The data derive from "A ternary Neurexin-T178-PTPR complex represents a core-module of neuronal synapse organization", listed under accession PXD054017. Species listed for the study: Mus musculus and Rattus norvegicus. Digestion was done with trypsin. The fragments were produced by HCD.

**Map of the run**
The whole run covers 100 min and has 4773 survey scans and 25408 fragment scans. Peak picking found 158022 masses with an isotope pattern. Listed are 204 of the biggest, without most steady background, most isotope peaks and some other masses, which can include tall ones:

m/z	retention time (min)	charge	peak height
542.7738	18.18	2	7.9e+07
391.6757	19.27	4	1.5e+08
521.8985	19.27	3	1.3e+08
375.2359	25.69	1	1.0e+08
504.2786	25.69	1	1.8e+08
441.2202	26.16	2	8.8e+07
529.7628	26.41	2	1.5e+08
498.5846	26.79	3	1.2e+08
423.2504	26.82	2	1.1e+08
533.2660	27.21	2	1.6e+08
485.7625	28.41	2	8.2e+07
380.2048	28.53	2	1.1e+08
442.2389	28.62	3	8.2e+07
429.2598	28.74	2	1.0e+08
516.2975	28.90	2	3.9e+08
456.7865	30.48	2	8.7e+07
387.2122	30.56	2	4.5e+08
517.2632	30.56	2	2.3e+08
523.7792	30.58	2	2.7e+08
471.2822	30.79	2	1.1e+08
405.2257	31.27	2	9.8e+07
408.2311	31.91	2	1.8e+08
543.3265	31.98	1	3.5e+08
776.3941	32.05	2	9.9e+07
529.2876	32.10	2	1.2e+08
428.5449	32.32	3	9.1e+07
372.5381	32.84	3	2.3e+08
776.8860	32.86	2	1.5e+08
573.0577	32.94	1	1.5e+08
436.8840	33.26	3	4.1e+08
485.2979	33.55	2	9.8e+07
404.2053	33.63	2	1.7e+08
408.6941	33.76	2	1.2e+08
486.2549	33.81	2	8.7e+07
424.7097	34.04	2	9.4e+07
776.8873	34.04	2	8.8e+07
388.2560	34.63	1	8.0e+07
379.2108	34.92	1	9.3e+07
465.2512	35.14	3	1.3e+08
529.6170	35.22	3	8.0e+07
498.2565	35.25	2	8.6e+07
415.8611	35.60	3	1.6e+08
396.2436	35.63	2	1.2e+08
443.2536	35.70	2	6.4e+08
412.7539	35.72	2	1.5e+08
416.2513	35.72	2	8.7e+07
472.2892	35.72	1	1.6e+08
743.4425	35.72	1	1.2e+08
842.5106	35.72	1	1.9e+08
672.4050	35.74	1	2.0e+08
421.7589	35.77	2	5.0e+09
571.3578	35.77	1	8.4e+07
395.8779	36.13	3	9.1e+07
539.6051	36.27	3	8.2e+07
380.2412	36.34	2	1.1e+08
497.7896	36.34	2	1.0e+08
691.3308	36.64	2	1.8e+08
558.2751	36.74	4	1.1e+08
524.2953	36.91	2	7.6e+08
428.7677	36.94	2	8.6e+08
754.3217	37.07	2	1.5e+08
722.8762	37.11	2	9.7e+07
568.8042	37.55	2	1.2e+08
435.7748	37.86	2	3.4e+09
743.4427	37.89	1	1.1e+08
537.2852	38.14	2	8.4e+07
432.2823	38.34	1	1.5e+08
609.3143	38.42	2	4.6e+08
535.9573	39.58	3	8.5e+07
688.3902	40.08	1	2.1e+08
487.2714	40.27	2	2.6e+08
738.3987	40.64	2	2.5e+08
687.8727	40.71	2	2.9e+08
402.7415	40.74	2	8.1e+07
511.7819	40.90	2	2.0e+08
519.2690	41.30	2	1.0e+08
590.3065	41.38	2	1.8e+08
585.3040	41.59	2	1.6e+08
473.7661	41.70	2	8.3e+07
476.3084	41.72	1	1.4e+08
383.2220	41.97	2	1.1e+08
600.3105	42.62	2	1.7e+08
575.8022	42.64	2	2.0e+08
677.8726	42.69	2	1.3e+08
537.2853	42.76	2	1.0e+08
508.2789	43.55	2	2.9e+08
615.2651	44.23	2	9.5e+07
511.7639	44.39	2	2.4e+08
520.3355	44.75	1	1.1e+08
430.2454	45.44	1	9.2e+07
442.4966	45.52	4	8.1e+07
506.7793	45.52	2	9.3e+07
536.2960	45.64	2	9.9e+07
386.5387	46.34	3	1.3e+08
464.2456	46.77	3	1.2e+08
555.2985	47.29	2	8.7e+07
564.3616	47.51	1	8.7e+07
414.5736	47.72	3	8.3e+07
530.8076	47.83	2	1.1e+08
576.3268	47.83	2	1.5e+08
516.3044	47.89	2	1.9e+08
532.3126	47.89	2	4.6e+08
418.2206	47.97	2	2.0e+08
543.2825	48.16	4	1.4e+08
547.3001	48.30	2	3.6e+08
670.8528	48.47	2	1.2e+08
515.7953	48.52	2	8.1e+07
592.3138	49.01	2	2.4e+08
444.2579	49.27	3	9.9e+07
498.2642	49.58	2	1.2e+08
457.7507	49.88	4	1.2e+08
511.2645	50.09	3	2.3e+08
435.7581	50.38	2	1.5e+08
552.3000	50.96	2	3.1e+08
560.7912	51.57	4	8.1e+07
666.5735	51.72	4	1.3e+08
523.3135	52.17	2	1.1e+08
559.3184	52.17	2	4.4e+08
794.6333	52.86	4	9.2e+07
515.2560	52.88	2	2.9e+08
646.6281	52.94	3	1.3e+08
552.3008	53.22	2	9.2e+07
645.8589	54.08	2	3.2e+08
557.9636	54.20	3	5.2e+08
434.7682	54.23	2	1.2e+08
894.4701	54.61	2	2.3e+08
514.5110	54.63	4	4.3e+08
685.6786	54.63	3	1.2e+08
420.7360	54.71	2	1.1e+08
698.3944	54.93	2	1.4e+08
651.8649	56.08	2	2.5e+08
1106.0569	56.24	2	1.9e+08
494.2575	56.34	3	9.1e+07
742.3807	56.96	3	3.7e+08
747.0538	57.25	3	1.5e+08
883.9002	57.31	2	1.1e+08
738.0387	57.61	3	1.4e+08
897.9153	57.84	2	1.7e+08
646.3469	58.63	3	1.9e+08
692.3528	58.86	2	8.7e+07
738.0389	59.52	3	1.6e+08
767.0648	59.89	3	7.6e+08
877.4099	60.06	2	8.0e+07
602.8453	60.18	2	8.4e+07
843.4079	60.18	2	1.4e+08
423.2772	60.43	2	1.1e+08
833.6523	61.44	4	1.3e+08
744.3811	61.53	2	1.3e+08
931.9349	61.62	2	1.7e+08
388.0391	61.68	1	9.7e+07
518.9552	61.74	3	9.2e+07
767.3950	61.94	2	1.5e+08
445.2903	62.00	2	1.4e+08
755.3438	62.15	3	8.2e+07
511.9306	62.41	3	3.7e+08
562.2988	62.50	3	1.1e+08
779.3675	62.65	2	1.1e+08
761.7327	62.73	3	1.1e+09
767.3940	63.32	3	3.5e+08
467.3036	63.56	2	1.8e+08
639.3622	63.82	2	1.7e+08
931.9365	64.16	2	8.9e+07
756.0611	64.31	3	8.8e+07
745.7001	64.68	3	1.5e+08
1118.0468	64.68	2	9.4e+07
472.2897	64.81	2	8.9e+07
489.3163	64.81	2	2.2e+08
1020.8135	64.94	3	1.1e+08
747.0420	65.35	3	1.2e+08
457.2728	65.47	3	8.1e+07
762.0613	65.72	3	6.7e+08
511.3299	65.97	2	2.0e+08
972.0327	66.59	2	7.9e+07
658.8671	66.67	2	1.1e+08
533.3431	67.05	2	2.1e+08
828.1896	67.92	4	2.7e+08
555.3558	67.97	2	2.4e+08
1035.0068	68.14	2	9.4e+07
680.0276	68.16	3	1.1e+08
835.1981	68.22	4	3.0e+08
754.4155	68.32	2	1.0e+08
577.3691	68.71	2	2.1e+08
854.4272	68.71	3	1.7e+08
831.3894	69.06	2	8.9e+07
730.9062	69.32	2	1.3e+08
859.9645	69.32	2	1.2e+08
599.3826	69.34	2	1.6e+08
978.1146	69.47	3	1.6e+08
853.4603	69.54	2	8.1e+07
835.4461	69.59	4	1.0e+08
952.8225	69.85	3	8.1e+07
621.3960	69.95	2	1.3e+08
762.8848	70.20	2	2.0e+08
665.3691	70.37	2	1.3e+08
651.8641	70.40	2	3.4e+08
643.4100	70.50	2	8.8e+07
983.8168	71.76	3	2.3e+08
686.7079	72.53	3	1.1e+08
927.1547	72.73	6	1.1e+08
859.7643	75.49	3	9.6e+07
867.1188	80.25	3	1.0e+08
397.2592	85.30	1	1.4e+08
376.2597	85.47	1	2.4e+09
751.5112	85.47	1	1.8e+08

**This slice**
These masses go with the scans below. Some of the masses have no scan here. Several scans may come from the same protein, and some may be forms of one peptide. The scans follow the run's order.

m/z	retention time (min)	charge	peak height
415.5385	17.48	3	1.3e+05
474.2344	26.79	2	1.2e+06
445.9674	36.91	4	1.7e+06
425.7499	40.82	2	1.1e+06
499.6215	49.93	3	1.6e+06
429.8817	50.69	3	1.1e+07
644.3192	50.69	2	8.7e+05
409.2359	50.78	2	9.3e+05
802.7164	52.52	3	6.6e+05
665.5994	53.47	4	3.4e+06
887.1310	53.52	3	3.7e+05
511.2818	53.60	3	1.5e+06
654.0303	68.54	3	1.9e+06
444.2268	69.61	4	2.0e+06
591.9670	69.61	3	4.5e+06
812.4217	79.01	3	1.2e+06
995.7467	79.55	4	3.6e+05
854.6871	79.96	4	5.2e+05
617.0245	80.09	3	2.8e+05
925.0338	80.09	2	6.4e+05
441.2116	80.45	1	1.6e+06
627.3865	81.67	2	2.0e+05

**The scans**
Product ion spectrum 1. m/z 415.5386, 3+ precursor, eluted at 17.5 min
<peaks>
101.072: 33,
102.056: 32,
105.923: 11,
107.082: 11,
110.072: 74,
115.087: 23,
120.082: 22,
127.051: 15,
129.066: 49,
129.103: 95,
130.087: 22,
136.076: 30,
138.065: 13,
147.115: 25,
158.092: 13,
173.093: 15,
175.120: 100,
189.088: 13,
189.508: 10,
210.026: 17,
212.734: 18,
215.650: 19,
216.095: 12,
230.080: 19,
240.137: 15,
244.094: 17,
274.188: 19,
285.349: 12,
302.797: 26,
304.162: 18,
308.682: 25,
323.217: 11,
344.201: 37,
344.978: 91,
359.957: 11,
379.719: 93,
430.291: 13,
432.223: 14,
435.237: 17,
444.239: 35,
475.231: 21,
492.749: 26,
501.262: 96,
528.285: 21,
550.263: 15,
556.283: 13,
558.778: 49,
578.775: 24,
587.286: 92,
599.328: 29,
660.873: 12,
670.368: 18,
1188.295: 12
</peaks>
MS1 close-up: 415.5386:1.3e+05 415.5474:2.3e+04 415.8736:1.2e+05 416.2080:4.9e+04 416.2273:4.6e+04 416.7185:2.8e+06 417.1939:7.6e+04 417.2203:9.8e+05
Match: AGDNEAAADRVR
How sure: confident
Fragment matches: 175.12 [y1+] | 501.26 [y9++] | 379.72 [y7++] | 587.29 [y11++] | 558.78 [y10++] | 129.07 [b2+] | 344.20 [y6++] | 444.24 [y8++] | 101.07 [a2+] | 102.06 [imm E] | 599.33 [y5-NH3+] | 492.75 [y9-NH3++] | 308.68 [y5++] | 578.78 [y11-NH3++] | 528.29 [y4-NH3+] | 230.08 [DN internal] | 274.19 [y2+] | 215.65 [y3++] | 670.37 [y6-NH3+] | 435.24 [y8-H2O++] | 244.09 [b3+] | 550.26 [y10-NH3++] | 430.29 [y3+] | 158.09 [y1-NH3+]

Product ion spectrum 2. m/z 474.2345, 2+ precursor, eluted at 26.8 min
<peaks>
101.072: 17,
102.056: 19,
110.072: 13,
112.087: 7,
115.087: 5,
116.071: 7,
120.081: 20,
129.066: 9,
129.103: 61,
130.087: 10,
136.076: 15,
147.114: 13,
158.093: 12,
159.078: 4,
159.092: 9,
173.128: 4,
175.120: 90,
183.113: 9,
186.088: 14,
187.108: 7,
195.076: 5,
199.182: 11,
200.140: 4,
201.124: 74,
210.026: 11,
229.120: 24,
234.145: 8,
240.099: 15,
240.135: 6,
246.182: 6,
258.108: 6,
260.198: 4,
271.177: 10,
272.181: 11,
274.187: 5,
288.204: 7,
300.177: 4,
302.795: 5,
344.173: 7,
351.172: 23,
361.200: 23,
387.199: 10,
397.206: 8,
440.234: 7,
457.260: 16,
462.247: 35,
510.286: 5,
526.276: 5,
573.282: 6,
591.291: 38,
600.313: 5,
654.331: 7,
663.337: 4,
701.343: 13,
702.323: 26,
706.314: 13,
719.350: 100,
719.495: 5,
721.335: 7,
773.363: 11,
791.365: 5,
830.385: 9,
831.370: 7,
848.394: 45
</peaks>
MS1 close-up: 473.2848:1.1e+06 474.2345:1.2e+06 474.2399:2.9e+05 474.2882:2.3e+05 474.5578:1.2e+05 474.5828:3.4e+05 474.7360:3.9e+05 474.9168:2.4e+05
Match: VEQETWR
How sure: confident
Fragment matches: 719.35 [y5+] | 175.12 [y1+] | 201.12 [a2+] | 848.39 [y6+] | 591.29 [y4+] | 462.25 [y3+] | 702.32 [y5-NH3+] | 229.12 [b2+] | 351.17 [y5-H2O++] | 361.20 [y2+] | 102.06 [imm E] | 101.07 [imm Q] | 240.10 [EQ-H2O internal] | 701.34 [y5-H2O+] | 158.09 [y1-NH3+] | 830.39 [y6-H2O+] | 159.09 [imm W] | 344.17 [y2-NH3+] | 831.37 [y6-NH3+] | 112.09 [imm R-NH3] | 258.11 [EQ internal] | 573.28 [y4-H2O+]

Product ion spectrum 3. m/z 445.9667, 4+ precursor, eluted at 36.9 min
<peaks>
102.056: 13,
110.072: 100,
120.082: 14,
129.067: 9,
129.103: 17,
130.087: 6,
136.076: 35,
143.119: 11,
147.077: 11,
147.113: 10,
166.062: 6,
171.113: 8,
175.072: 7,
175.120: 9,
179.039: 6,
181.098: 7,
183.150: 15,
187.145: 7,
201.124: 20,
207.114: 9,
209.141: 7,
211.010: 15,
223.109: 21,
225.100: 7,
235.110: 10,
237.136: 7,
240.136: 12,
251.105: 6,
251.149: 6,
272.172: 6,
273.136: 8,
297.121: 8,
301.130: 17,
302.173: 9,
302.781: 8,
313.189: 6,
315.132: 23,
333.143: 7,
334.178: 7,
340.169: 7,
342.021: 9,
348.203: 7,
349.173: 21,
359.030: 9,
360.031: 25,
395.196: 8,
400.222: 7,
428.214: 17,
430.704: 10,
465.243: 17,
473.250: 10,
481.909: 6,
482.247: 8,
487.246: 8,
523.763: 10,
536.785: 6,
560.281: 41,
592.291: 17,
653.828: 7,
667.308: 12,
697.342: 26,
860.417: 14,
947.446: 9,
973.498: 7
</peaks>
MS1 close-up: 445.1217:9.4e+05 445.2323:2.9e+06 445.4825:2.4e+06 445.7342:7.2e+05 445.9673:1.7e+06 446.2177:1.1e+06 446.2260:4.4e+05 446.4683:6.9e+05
Match: SSYHSFVLYHSNSPR
How sure: confident
Fragment matches: 110.07 [imm H] | 560.28 [y5+] | 136.08 [imm Y] | 697.34 [y6+] | 349.17 [y6++] | 223.11 [SY-CO internal] | 301.13 [YH internal] | 120.08 [imm F] | 860.42 [y7+] | 147.08 [a2+] | 235.11 [SF internal] | 473.25 [y4+] | 430.70 [y7++] | 207.11 [SF-CO internal] | 175.12 [y1+] | 487.25 [y8++] | 273.14 [YH-CO internal] | 482.25 [y12+++ M+1] | 653.83 [y11++] | 973.50 [y8+] | 340.17 [y6-H2O++] | 334.18 [SFV internal] | 225.10 [HS internal] | 175.07 [b2+] | 536.79 [y9++] | 272.17 [y2+] | 251.11 [SY internal] | 481.91 [y12+++]

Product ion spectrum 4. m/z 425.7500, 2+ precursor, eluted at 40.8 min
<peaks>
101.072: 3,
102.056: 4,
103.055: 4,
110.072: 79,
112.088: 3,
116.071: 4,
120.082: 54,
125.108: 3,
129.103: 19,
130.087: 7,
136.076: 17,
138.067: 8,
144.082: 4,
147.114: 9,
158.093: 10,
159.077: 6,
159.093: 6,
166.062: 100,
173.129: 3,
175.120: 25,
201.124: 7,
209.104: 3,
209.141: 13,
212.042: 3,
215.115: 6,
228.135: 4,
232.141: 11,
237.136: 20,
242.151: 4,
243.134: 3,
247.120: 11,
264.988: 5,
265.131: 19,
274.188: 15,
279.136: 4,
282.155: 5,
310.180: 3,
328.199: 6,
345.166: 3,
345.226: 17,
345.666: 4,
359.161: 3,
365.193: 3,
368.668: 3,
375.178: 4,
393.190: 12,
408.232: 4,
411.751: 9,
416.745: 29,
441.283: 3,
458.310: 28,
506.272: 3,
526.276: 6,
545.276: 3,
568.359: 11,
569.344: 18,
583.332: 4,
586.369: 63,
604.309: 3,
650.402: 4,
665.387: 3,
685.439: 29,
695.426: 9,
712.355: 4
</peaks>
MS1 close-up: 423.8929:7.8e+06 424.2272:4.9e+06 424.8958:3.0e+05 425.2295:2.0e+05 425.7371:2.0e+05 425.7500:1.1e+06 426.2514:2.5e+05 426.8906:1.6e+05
Match: [Formyl]-HVQLLGR
How sure: fairly confident
Fragment matches: 166.06 [b1+] | 110.07 [imm H] | 586.37 [y5+] | 416.75 [prec-H2O++] | 685.44 [y6+] | 458.31 [y4+] | 175.12 [y1+] | 237.14 [a2+] | 265.13 [b2+] | 569.34 [y5-NH3+] | 345.23 [y3+] | 393.19 [b3+] | 247.12 [b2-H2O+] | 232.14 [y2+] | 158.09 [y1-NH3+] | 138.07 [a1+] | 328.20 [y3-NH3+] | 215.12 [y2-NH3+] | 228.14 [VQ internal] | 242.15 [QL internal] | 375.18 [b3-H2O+] | 112.09 [imm R-NH3] | 506.27 [b4+] | 310.18 [b5++] | 365.19 [a3+] | 101.07 [imm Q] | 441.28 [y4-NH3+]

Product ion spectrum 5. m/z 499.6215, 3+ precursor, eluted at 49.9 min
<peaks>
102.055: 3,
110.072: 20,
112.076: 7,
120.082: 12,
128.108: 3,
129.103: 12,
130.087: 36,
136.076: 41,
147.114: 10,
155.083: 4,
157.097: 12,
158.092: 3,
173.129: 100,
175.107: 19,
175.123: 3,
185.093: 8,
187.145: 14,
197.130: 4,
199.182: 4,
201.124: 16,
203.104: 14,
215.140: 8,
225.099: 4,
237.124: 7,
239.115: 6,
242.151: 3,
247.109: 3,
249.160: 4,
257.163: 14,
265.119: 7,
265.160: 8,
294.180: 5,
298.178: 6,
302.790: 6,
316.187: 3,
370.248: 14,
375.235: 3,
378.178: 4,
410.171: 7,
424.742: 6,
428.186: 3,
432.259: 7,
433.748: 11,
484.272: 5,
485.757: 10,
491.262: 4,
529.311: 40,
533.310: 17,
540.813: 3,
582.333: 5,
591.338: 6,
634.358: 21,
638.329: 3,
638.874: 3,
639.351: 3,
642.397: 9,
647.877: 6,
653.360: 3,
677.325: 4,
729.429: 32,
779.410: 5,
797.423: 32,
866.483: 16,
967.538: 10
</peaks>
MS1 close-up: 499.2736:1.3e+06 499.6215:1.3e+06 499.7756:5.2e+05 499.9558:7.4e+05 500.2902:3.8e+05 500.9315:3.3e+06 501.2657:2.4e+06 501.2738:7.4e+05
Match: TTLTLTHSLPGISR
How sure: confident
Fragment matches: 529.31 [y5+] | 729.43 [y7+] | 110.07 [imm H] | 175.11 [a2+] | 866.48 [y8+] | 203.10 [b2+] | 433.75 [y8++] | 967.54 [y9+] | 642.40 [y6+] | 185.09 [b2-H2O+] | 265.16 [y5++] | 432.26 [y4+] | 647.88 [y12++] | 424.74 [y8-H2O++] | 298.18 [b3-H2O+] | 591.34 [y11++] | 582.33 [y11-H2O++] | 484.27 [y9++] | 638.87 [y12-H2O++] | 316.19 [b3+] | 158.09 [y1-NH3+] | 540.81 [y10++] | 375.24 [y3+]

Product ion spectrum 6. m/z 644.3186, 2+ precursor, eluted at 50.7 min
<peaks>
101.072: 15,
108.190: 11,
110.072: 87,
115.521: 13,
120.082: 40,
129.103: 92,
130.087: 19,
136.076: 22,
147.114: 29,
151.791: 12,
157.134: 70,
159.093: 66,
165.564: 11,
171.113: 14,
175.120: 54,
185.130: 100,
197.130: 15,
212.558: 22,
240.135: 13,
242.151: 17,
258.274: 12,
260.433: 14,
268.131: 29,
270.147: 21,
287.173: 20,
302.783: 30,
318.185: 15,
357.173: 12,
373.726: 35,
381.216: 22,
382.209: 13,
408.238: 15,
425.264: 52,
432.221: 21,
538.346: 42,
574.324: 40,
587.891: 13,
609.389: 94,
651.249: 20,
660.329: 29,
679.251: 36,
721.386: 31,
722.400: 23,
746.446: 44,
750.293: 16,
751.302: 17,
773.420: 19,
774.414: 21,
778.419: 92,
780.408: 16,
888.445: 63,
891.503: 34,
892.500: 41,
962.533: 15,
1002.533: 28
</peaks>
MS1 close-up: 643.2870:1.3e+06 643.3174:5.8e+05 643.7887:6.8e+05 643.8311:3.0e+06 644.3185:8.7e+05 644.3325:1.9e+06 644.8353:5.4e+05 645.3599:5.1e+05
Match: [Gln->pyro-Glu]-QDEWHALHLR
How sure: confident
Fragment matches: 609.39 [y5+] | 110.07 [imm H] | 159.09 [imm W] | 175.12 [y1+] | 425.26 [y3+] | 746.45 [y6+] | 538.35 [y4+] | 679.25 [b5+] | 373.73 [y6++] | 750.29 [b6+] | 408.24 [y3-NH3+] | 101.07 [imm Q]

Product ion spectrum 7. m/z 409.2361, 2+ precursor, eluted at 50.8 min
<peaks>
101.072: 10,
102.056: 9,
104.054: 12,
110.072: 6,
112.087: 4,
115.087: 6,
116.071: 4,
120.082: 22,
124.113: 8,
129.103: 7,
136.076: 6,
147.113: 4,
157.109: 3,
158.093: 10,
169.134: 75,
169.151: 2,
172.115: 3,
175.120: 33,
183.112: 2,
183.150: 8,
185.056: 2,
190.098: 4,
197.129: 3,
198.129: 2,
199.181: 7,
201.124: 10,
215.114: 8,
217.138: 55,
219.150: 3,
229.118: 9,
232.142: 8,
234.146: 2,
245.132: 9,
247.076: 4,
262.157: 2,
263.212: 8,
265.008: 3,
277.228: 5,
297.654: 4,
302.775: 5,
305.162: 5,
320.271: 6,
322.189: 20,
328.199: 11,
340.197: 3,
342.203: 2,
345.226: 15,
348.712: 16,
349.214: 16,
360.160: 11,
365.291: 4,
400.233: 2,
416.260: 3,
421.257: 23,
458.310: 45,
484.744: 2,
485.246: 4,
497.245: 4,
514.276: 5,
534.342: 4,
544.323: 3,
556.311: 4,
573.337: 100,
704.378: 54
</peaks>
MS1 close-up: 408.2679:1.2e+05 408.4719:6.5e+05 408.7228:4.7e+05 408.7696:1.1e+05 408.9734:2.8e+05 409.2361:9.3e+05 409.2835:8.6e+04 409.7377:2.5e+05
Match: IMDILGR
How sure: confident
Fragment matches: 573.34 [y5+] | 217.14 [a2+] | 704.38 [y6+] | 458.31 [y4+] | 175.12 [y1+] | 345.23 [y3+] | 104.05 [imm M] | 360.16 [b3+] | 328.20 [y3-NH3+] | 158.09 [y1-NH3+] | 201.12 [DI-CO internal] | 245.13 [b2+] | 229.12 [DI internal] | 232.14 [y2+] | 215.11 [y2-NH3+] | 556.31 [y5-NH3+] | 112.09 [imm R-NH3] | 247.08 [MD internal] | 157.11 [y1-H2O+] | 342.20 [DIL internal] | 400.23 [prec-H2O++]

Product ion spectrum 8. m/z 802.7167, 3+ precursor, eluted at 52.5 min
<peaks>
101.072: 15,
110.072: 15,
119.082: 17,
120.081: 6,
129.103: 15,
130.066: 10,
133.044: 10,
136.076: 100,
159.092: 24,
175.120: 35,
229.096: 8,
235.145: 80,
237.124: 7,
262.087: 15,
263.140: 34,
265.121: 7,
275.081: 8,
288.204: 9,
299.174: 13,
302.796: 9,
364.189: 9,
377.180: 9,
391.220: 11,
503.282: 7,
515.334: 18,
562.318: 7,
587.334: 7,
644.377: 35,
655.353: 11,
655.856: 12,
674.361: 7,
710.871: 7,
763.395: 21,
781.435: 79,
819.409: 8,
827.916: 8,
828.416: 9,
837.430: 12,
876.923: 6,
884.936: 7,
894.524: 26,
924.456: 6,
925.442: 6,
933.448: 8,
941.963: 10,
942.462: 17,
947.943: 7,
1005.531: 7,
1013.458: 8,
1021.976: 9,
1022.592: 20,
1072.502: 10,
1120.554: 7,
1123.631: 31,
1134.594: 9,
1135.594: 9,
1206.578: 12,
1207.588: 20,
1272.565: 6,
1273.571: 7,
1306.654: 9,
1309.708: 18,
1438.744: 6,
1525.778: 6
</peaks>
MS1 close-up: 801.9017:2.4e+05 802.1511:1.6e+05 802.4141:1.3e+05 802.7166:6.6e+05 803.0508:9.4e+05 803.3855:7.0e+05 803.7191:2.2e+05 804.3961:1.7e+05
Match: VYTC[Carbamidomethyl]NNESEWTQIHENIIR
How sure: confident
Fragment matches: 136.08 [imm Y] | 235.15 [a2+] | 781.44 [y6+] | 644.38 [y5+] | 175.12 [y1+] | 263.14 [b2+] | 1123.63 [y9+] | 894.52 [y7+] | 159.09 [imm W] | 763.40 [y12++] | 1022.59 [y8+] | 1309.71 [y10+] | 515.33 [y4+] | 942.46 [y15++ M+1] | 101.07 [imm Q] | 262.09 [TC[Carbamidomethyl] internal] | 110.07 [imm H] | 655.86 [y10++ M+1] | 655.35 [y10++] | 391.22 [y6++] | 941.96 [y15++] | 133.04 [imm C(cam)] | 1072.50 [y17++] | 828.42 [y13++ M+1] | 364.19 [b3+] | 288.20 [y2+] | 1021.98 [y16++] | 933.45 [y15-NH3++] | 229.10 [NN internal] | 1013.46 [y16-NH3++] | 827.92 [y13++] | 275.08 [C[Carbamidomethyl]N internal] | 819.41 [y13-NH3++] | 884.94 [y14++] | 562.32 [y9++] | 503.28 [y8-NH3++] | 265.12 [YT internal] | 710.87 [y11-H2O++] | 237.12 [YT-CO internal] | 1438.74 [y11+] | 1525.78 [y12+]

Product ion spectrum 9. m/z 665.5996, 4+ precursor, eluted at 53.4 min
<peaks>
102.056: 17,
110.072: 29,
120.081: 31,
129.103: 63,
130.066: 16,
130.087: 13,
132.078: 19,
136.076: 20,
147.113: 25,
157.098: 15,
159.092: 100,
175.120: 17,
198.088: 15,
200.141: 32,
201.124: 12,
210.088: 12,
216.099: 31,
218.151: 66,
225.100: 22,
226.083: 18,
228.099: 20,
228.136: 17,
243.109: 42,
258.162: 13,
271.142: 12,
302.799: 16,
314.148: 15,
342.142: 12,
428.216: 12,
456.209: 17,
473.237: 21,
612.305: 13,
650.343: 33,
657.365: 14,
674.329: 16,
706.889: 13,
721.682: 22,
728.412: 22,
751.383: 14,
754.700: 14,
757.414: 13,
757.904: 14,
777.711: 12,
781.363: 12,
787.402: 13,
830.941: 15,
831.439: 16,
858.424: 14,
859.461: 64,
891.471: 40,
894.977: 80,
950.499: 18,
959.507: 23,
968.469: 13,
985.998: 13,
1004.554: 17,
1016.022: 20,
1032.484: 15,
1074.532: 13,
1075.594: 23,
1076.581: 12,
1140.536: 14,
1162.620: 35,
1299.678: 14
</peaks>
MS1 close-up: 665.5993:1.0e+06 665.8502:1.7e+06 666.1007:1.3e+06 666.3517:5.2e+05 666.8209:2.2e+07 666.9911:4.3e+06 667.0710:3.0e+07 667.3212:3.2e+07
Match: GSTNLGVNQAGFTLHSAIYAARPDAK
How sure: confident
Fragment matches: 894.98 [y17++] | 218.15 [y2+] | 859.46 [y16++] | 129.10 [y1-H2O+] | 243.11 [NQ internal] | 891.47 [y8+] | 1162.62 [y11+] | 650.34 [y12++] | 200.14 [y2-H2O+] | 216.10 [TN internal] | 120.08 [imm F] | 110.07 [imm H] | 147.11 [y1+] | 1075.59 [y10+] | 728.41 [y7+] | 225.10 [HS internal] | 473.24 [b5+] | 1016.02 [y19++] | 228.10 [b3-H2O+] | 136.08 [imm Y] | 950.50 [y18-NH3++] | 228.14 [NL internal] | 456.21 [b5-NH3+] | 1004.55 [y9+] | 831.44 [y15++ M+1] | 198.09 [TN-H2O internal] | 157.10 [GV internal] | 314.15 [NQA internal] | 830.94 [y15++] | 1299.68 [y12+] | 657.37 [y6+] | 757.41 [y14++] | 612.31 [b7-NH3+] | 130.09 [y1-NH3+] | 706.89 [y13++] | 271.14 [GVN internal] | 342.14 [b4-H2O+] | 201.12 [y2-NH3+]

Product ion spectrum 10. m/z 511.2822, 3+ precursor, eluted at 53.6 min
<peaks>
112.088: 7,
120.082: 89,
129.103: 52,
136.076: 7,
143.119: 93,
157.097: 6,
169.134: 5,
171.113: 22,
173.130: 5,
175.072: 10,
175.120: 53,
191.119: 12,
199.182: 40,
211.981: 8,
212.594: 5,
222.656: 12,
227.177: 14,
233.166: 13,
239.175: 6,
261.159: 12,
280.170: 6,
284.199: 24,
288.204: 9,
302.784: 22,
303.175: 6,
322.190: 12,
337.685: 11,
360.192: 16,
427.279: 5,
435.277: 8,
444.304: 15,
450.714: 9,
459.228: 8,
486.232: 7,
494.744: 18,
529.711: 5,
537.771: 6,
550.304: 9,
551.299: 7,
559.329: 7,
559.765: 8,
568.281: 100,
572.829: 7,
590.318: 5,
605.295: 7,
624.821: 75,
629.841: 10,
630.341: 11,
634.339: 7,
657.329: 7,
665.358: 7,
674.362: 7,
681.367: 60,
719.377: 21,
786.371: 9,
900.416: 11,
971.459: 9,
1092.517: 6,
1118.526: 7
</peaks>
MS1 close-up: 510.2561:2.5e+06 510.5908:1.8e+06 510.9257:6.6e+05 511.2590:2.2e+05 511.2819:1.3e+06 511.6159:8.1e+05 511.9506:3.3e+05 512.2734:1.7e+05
Match: GIIIFANEDDIRR
How sure: confident
Fragment matches: 568.28 [y9++] | 143.12 [a2+] | 120.08 [imm F] | 624.82 [y10++] | 681.37 [y11++] | 175.12 [y1+] | 199.18 [II-CO internal] | 284.20 [b3+] | 171.11 [b2+] | 494.74 [y8++] | 444.30 [y3+] | 227.18 [II internal] | 233.17 [IF-CO internal] | 222.66 [y3++] | 261.16 [IF internal] | 900.42 [y7-NH3+] | 337.69 [y5++] | 971.46 [y8-NH3+] | 450.71 [y7-NH3++] | 786.37 [y6-NH3+] | 459.23 [y7++] | 559.77 [y9-NH3++] | 657.33 [y5-NH3+] | 674.36 [y5+] | 486.23 [y8-NH3++] | 1118.53 [y9-NH3+] | 559.33 [y4+] | 112.09 [imm R-NH3] | 280.17 [y4++] | 427.28 [y3-NH3+]

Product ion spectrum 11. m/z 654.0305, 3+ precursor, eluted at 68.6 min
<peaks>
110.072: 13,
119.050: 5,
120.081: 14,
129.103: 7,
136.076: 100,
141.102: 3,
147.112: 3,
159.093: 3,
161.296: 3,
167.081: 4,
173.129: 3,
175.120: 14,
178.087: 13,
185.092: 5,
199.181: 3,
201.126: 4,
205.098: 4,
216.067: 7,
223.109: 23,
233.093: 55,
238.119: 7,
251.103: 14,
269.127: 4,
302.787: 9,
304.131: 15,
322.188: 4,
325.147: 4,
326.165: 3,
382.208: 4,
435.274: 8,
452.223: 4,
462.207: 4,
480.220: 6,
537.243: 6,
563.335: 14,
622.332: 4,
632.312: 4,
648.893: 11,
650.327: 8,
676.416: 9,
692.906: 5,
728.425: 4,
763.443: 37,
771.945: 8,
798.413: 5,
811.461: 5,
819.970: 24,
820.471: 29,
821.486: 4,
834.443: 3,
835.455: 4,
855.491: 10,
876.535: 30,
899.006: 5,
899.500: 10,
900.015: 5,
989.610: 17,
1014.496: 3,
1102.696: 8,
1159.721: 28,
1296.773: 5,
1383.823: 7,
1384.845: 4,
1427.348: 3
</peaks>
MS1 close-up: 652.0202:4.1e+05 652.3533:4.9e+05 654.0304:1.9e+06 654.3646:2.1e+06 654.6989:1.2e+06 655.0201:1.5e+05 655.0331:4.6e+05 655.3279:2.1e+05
Match: YSAPSASHGLIISLQLFR
How sure: confident
Fragment matches: 136.08 [imm Y] | 233.09 [b2-H2O+] | 763.44 [y6+] | 876.54 [y7+] | 820.47 [y15++ M+1] | 1159.72 [y10+] | 819.97 [y15++] | 223.11 [a2+] | 989.61 [y8+] | 304.13 [b3-H2O+] | 251.10 [b2+] | 120.08 [imm F] | 563.34 [y4+] | 175.12 [y1+] | 110.07 [imm H] | 648.89 [y11++] | 899.50 [y17++ M+1] | 855.49 [y16++] | 676.42 [y5+] | 1102.70 [y9+] | 435.27 [y3+] | 1383.82 [y12+] | 480.22 [PSASH internal] | 537.24 [PSASHG internal] | 1296.77 [y11+] | 185.09 [PS internal] | 899.01 [y17++] | 811.46 [y15-NH3++] | 167.08 [PS-H2O internal] | 322.19 [y2+]

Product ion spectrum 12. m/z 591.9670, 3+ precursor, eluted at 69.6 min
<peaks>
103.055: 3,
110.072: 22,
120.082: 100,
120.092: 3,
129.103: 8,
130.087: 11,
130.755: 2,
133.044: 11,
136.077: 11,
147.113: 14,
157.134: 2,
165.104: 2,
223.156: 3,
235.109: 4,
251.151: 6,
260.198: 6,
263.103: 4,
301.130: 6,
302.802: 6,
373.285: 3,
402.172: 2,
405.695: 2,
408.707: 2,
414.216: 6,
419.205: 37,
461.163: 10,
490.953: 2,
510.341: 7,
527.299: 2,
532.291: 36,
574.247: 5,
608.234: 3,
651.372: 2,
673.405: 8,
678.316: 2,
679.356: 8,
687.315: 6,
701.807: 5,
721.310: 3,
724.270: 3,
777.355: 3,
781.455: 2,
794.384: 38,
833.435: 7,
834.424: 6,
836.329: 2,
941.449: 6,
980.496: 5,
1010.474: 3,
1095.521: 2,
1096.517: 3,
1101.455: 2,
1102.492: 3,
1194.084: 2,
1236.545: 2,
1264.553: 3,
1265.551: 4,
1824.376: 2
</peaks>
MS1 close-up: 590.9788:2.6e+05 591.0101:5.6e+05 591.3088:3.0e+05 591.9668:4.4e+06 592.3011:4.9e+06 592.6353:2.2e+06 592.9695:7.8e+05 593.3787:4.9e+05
Match: RFDLFDFC[Carbamidomethyl]YHLLK
How sure: confident
Fragment matches: 120.08 [imm F] | 794.38 [b6+] | 419.21 [b3+] | 532.29 [b4+] | 110.07 [imm H] | 147.11 [y1+] | 136.08 [imm Y] | 133.04 [imm C(cam)] | 130.09 [y1-NH3+] | 461.16 [C[Carbamidomethyl]YH internal] | 679.36 [b5+] | 129.10 [y1-H2O+] | 673.41 [y5+] | 510.34 [y4+] | 833.44 [y6+] | 414.22 [YHL internal] | 301.13 [YH internal] | 251.15 [HL internal] | 260.20 [y2+] | 941.45 [b7+] | 980.50 [y7+] | 574.25 [C[Carbamidomethyl]YHL internal] | 235.11 [FD-CO internal] | 263.10 [FD internal] | 1265.55 [b9+ M+1] | 1264.55 [b9+] | 373.29 [y3+] | 608.23 [FC[Carbamidomethyl]YH internal] | 223.16 [HL-CO internal] | 777.36 [b6-NH3+] | 1096.52 [y8+ M+1] | 1095.52 [y8+] | 402.17 [b3-NH3+] | 408.71 [y6-NH3++] | 527.30 [YHLL internal]

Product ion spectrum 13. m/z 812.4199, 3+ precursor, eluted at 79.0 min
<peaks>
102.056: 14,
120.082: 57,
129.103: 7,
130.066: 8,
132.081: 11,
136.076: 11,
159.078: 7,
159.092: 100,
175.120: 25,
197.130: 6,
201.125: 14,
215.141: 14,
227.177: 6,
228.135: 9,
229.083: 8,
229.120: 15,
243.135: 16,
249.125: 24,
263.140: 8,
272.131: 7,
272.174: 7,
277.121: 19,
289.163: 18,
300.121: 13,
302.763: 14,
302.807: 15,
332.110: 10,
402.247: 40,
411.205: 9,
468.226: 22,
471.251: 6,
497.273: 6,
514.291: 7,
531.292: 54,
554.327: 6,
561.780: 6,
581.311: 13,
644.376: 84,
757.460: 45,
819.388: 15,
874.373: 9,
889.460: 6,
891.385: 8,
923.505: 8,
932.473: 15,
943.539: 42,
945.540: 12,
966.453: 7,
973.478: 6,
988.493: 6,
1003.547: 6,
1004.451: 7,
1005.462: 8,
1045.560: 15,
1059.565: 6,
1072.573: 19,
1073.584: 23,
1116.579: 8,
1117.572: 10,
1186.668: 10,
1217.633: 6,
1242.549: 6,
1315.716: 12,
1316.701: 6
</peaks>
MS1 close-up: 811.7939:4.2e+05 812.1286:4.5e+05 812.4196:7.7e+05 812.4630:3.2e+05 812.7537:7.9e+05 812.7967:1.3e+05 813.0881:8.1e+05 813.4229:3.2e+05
Match: FESEDLTSIVELEWLLEINR
How sure: fairly confident
Fragment matches: 159.09 [imm W] | 644.38 [y5+] | 120.08 [imm F] | 531.29 [y4+] | 757.46 [y6+] | 943.54 [y7+] | 402.25 [y3+] | 175.12 [y1+] | 249.13 [a2+] | 1073.58 [y8+ M+1] | 1072.57 [y8+] | 277.12 [b2+] | 289.16 [y2+] | 243.14 [EL internal] | 229.12 [DL internal] | 102.06 [imm E] | 215.14 [LT internal] | 201.13 [SI internal] | 332.11 [SED internal] | 228.14 [IN internal] | 1005.46 [b9-H2O+ M+1] | 891.39 [b8-H2O+] | 1004.45 [b9-H2O+] | 197.13 [LT-H2O internal] | 227.18 [LL internal]

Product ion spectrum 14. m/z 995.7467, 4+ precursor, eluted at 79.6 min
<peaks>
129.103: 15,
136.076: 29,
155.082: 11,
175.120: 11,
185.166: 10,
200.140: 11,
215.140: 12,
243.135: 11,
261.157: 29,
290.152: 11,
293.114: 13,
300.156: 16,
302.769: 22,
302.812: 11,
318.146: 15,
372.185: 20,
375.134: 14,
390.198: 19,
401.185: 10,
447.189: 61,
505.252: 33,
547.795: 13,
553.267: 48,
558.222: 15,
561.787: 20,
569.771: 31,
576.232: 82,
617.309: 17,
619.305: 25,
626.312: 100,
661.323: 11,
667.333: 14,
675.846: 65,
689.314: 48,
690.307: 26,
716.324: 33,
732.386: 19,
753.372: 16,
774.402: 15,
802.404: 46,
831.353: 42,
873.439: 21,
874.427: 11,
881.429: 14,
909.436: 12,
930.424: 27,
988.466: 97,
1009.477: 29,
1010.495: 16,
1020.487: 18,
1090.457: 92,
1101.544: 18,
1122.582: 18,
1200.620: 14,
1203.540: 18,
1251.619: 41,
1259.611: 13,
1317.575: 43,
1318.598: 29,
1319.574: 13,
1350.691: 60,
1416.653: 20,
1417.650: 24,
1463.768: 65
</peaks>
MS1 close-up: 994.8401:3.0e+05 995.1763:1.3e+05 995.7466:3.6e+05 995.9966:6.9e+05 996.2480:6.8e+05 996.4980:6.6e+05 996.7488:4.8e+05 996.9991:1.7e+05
Match: ITQC[Carbamidomethyl]LHQQLEVIPGYEELLADIVNIC[Carbamidomethyl]VDYYENK
How sure: confident
Fragment matches: 626.31 [b10++] | 1090.46 [y8+] | 576.23 [PGYEE internal] | 675.85 [b11++] | 1463.77 [b12+] | 447.19 [PGYE internal] | 1350.69 [b11+] | 553.27 [y4+] | 689.31 [PGYEEL internal] | 1317.58 [y10+] | 831.35 [y6+] | 1251.62 [b10+] | 716.32 [y5+] | 505.25 [b8++] | 261.16 [y2+] | 136.08 [imm Y] | 1009.48 [b8+] | 930.42 [y7+] | 1417.65 [y11+ M+1] | 1416.65 [y11+] | 561.79 [b9++] | 372.19 [y3-H2O+] | 390.20 [y3+] | 732.39 [b12++] | 1122.58 [b9+] | 1203.54 [y9+] | 617.31 [b10-H2O++] | 300.16 [LAD internal] | 753.37 [b6+] | 318.15 [PGY internal] | 129.10 [y1-H2O+] | 375.13 [C[Carbamidomethyl]VD internal] | 881.43 [b7+] | 667.33 [b11-NH3++] | 293.11 [YE internal] | 215.14 [b2+] | 243.14 [LE internal] | 155.08 [PG internal]

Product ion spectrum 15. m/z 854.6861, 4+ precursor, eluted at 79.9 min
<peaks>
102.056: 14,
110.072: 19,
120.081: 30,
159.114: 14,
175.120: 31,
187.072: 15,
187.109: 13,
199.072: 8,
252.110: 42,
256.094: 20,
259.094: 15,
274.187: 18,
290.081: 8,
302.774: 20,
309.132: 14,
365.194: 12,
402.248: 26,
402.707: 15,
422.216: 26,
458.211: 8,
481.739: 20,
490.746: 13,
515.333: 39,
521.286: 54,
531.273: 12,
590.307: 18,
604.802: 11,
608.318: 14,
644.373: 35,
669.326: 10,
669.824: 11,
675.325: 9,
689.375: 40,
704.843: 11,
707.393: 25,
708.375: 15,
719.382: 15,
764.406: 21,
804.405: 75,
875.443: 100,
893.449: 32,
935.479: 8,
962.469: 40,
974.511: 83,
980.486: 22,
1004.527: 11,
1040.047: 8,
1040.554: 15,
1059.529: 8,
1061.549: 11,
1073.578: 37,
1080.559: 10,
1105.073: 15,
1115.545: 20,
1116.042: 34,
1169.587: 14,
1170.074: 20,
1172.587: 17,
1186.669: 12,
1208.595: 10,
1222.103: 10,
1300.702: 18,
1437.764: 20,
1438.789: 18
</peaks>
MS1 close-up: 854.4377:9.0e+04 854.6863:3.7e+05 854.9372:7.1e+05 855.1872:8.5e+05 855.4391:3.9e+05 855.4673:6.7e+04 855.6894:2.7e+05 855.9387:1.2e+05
Match: NHGLVSVGESVEEAFFYIHNLVVAC[Carbamidomethyl]EIQVR
How sure: fairly confident
Fragment matches: 875.44 [y7+] | 974.51 [y8+] | 804.41 [y6+] | 521.29 [b5+] | 252.11 [b2+] | 689.38 [b7-H2O+] | 962.47 [b10-H2O+] | 515.33 [y4+] | 1073.58 [y9+] | 644.37 [y5+] | 1116.04 [b20++ M+1] | 893.45 [b9+] | 175.12 [y1+] | 120.08 [imm F] | 402.25 [y3+] | 422.22 [b4+] | 707.39 [b7+] | 980.49 [b10+] | 764.41 [b8+] | 1115.55 [b20++] | 1437.76 [y12+] | 481.74 [b10-H2O++] | 110.07 [imm H] | 274.19 [y2+] | 590.31 [b6-H2O+] | 1300.70 [y11+] | 402.71 [y6++] | 719.38 [y12++] | 259.09 [EE internal] | 187.07 [GE internal] | 1040.55 [y17++ M+1] | 309.13 [b3+] | 159.11 [VS-CO internal] | 608.32 [b6+] | 102.06 [imm E] | 490.75 [b10++] | 187.11 [VS internal] | 365.19 [IHN internal] | 531.27 [b11-H2O++] | 1186.67 [y10+] | 1061.55 [b11-H2O+] | 604.80 [b12++] | 1004.53 [y16++] | 669.82 [b13++ M+1] | 704.84 [b14++] | 669.33 [b13++] | 1208.60 [b12+] | 458.21 [FFY internal] | 1040.05 [y17++] | 290.08 [C[Carbamidomethyl]E internal]

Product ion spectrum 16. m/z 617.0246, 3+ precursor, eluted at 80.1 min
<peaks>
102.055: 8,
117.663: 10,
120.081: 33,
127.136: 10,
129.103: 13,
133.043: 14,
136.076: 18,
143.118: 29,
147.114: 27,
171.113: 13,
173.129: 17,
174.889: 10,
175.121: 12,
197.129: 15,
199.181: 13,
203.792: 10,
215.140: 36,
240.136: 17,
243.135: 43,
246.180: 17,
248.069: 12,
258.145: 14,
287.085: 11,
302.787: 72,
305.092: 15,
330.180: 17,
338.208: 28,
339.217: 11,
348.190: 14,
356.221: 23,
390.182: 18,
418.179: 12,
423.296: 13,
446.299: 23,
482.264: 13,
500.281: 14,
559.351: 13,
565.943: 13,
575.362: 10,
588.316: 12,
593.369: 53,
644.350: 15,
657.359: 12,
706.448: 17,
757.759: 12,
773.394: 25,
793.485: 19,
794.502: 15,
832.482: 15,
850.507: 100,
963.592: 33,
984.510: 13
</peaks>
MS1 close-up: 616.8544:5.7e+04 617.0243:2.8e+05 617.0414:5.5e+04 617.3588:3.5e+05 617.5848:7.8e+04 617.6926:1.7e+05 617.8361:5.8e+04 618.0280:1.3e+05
Match: ELLIC[Carbamidomethyl]SGILGSIFSIVK
How sure: confident
Fragment matches: 850.51 [y8+] | 593.37 [y5+] | 243.14 [b2+] | 215.14 [a2+] | 963.59 [y9+] | 120.08 [imm F] | 143.12 [GI-CO internal] | 338.21 [b3-H2O+] | 147.11 [y1+] | 773.39 [b7+] | 446.30 [y4+] | 356.22 [b3+] | 793.49 [y7+] | 246.18 [y2+] | 706.45 [y6+] | 240.14 [SGI-H2O internal] | 305.09 [C[Carbamidomethyl]SG internal] | 258.15 [SGI internal] | 133.04 [imm C(cam)] | 171.11 [GI internal] | 129.10 [y1-H2O+] | 248.07 [C[Carbamidomethyl]S internal] | 418.18 [IC[Carbamidomethyl]SG internal] | 575.36 [y5-H2O+] | 102.06 [a1+]

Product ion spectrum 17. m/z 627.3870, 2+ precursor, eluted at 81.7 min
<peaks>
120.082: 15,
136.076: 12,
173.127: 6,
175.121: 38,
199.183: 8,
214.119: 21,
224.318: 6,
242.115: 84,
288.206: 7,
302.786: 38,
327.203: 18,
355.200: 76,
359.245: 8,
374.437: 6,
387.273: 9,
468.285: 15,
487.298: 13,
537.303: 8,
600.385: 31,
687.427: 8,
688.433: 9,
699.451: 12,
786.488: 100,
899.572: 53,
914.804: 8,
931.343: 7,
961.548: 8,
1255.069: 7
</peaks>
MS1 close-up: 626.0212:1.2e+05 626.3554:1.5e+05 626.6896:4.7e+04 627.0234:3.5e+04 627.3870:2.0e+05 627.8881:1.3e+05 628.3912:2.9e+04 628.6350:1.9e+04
Match: [Formyl]-NVLISVLQAIR
How sure: fairly confident
Fragment matches: 786.49 [y7+] | 242.12 [b2+] | 355.20 [b3+] | 899.57 [y8+] | 175.12 [y1+] | 600.39 [y5+] | 214.12 [a2+] | 327.20 [a3+] | 468.29 [b4+] | 487.30 [y4+] | 699.45 [y6+] | 359.25 [y3+] | 537.30 [b5-H2O+] | 288.21 [y2+]

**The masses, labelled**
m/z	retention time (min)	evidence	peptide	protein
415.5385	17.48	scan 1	AGDNEAAADRVR	Cntn2
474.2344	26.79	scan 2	VEQETWR	Dock3
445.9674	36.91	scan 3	SSYHSFVLYHSNSPR	Dock3
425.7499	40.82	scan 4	[Formyl]-HVQLLGR	Cyfip2 (or a close relative)
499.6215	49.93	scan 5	TTLTLTHSLPGISR	Dock3
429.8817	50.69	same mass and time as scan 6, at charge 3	[Gln->pyro-Glu]-QDEWHALHLR	Tmem178b
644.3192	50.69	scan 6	[Gln->pyro-Glu]-QDEWHALHLR	Tmem178b
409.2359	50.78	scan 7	IMDILGR	Dock3
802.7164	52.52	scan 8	VYTC[Carbamidomethyl]NNESEWTQIHENIIR	Dock3
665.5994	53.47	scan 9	GSTNLGVNQAGFTLHSAIYAARPDAK	Add1
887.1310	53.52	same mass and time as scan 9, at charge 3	GSTNLGVNQAGFTLHSAIYAARPDAK	Add1
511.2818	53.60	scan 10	GIIIFANEDDIRR	Grm4 (or a close relative)
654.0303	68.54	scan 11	YSAPSASHGLIISLQLFR	Dock3
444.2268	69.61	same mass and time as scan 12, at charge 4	RFDLFDFC[Carbamidomethyl]YHLLK	Cyfip2
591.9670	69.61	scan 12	RFDLFDFC[Carbamidomethyl]YHLLK	Cyfip2
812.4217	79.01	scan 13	FESEDLTSIVELEWLLEINR	Cyfip2
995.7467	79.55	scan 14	ITQC[Carbamidomethyl]LHQQLEVIPGYEELLADIVNIC[Carbamidomethyl]VDYYENK	Cyfip2
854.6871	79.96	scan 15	NHGLVSVGESVEEAFFYIHNLVVAC[Carbamidomethyl]EIQVR	a variant or close relative of Add1
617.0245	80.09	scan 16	ELLIC[Carbamidomethyl]SGILGSIFSIVK	Dock3
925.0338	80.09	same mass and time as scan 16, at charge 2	ELLIC[Carbamidomethyl]SGILGSIFSIVK	Dock3
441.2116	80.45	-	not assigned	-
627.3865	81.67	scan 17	[Formyl]-NVLISVLQAIR	Cyfip2

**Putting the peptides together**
- Scans 2, 3, 5, 7, 8, 11 and 16: 7 peptides of Dedicator of cytokinesis protein 3 (Dock3, Q8CIQ7, Mus musculus). These scans cover residues 344-362, 368-385, 472-486, 621-627, 871-887, 1174-1180 and 1476-1489 of its 2027 residues.
- Scans 4, 12, 13, 14 and 17: 5 peptides of Cytoplasmic FMR1-interacting protein 2 (Cyfip2, Q5SQX6, Mus musculus). These scans cover residues 220-252, 504-514, 753-759, 786-805 and 1172-1184 of its 1253 residues. 1 of the peptides could also come from a close relative.
- Scans 9 and 15: 2 peptides of Alpha-adducin (Add1, Q63028, Rattus norvegicus) or of its close relatives.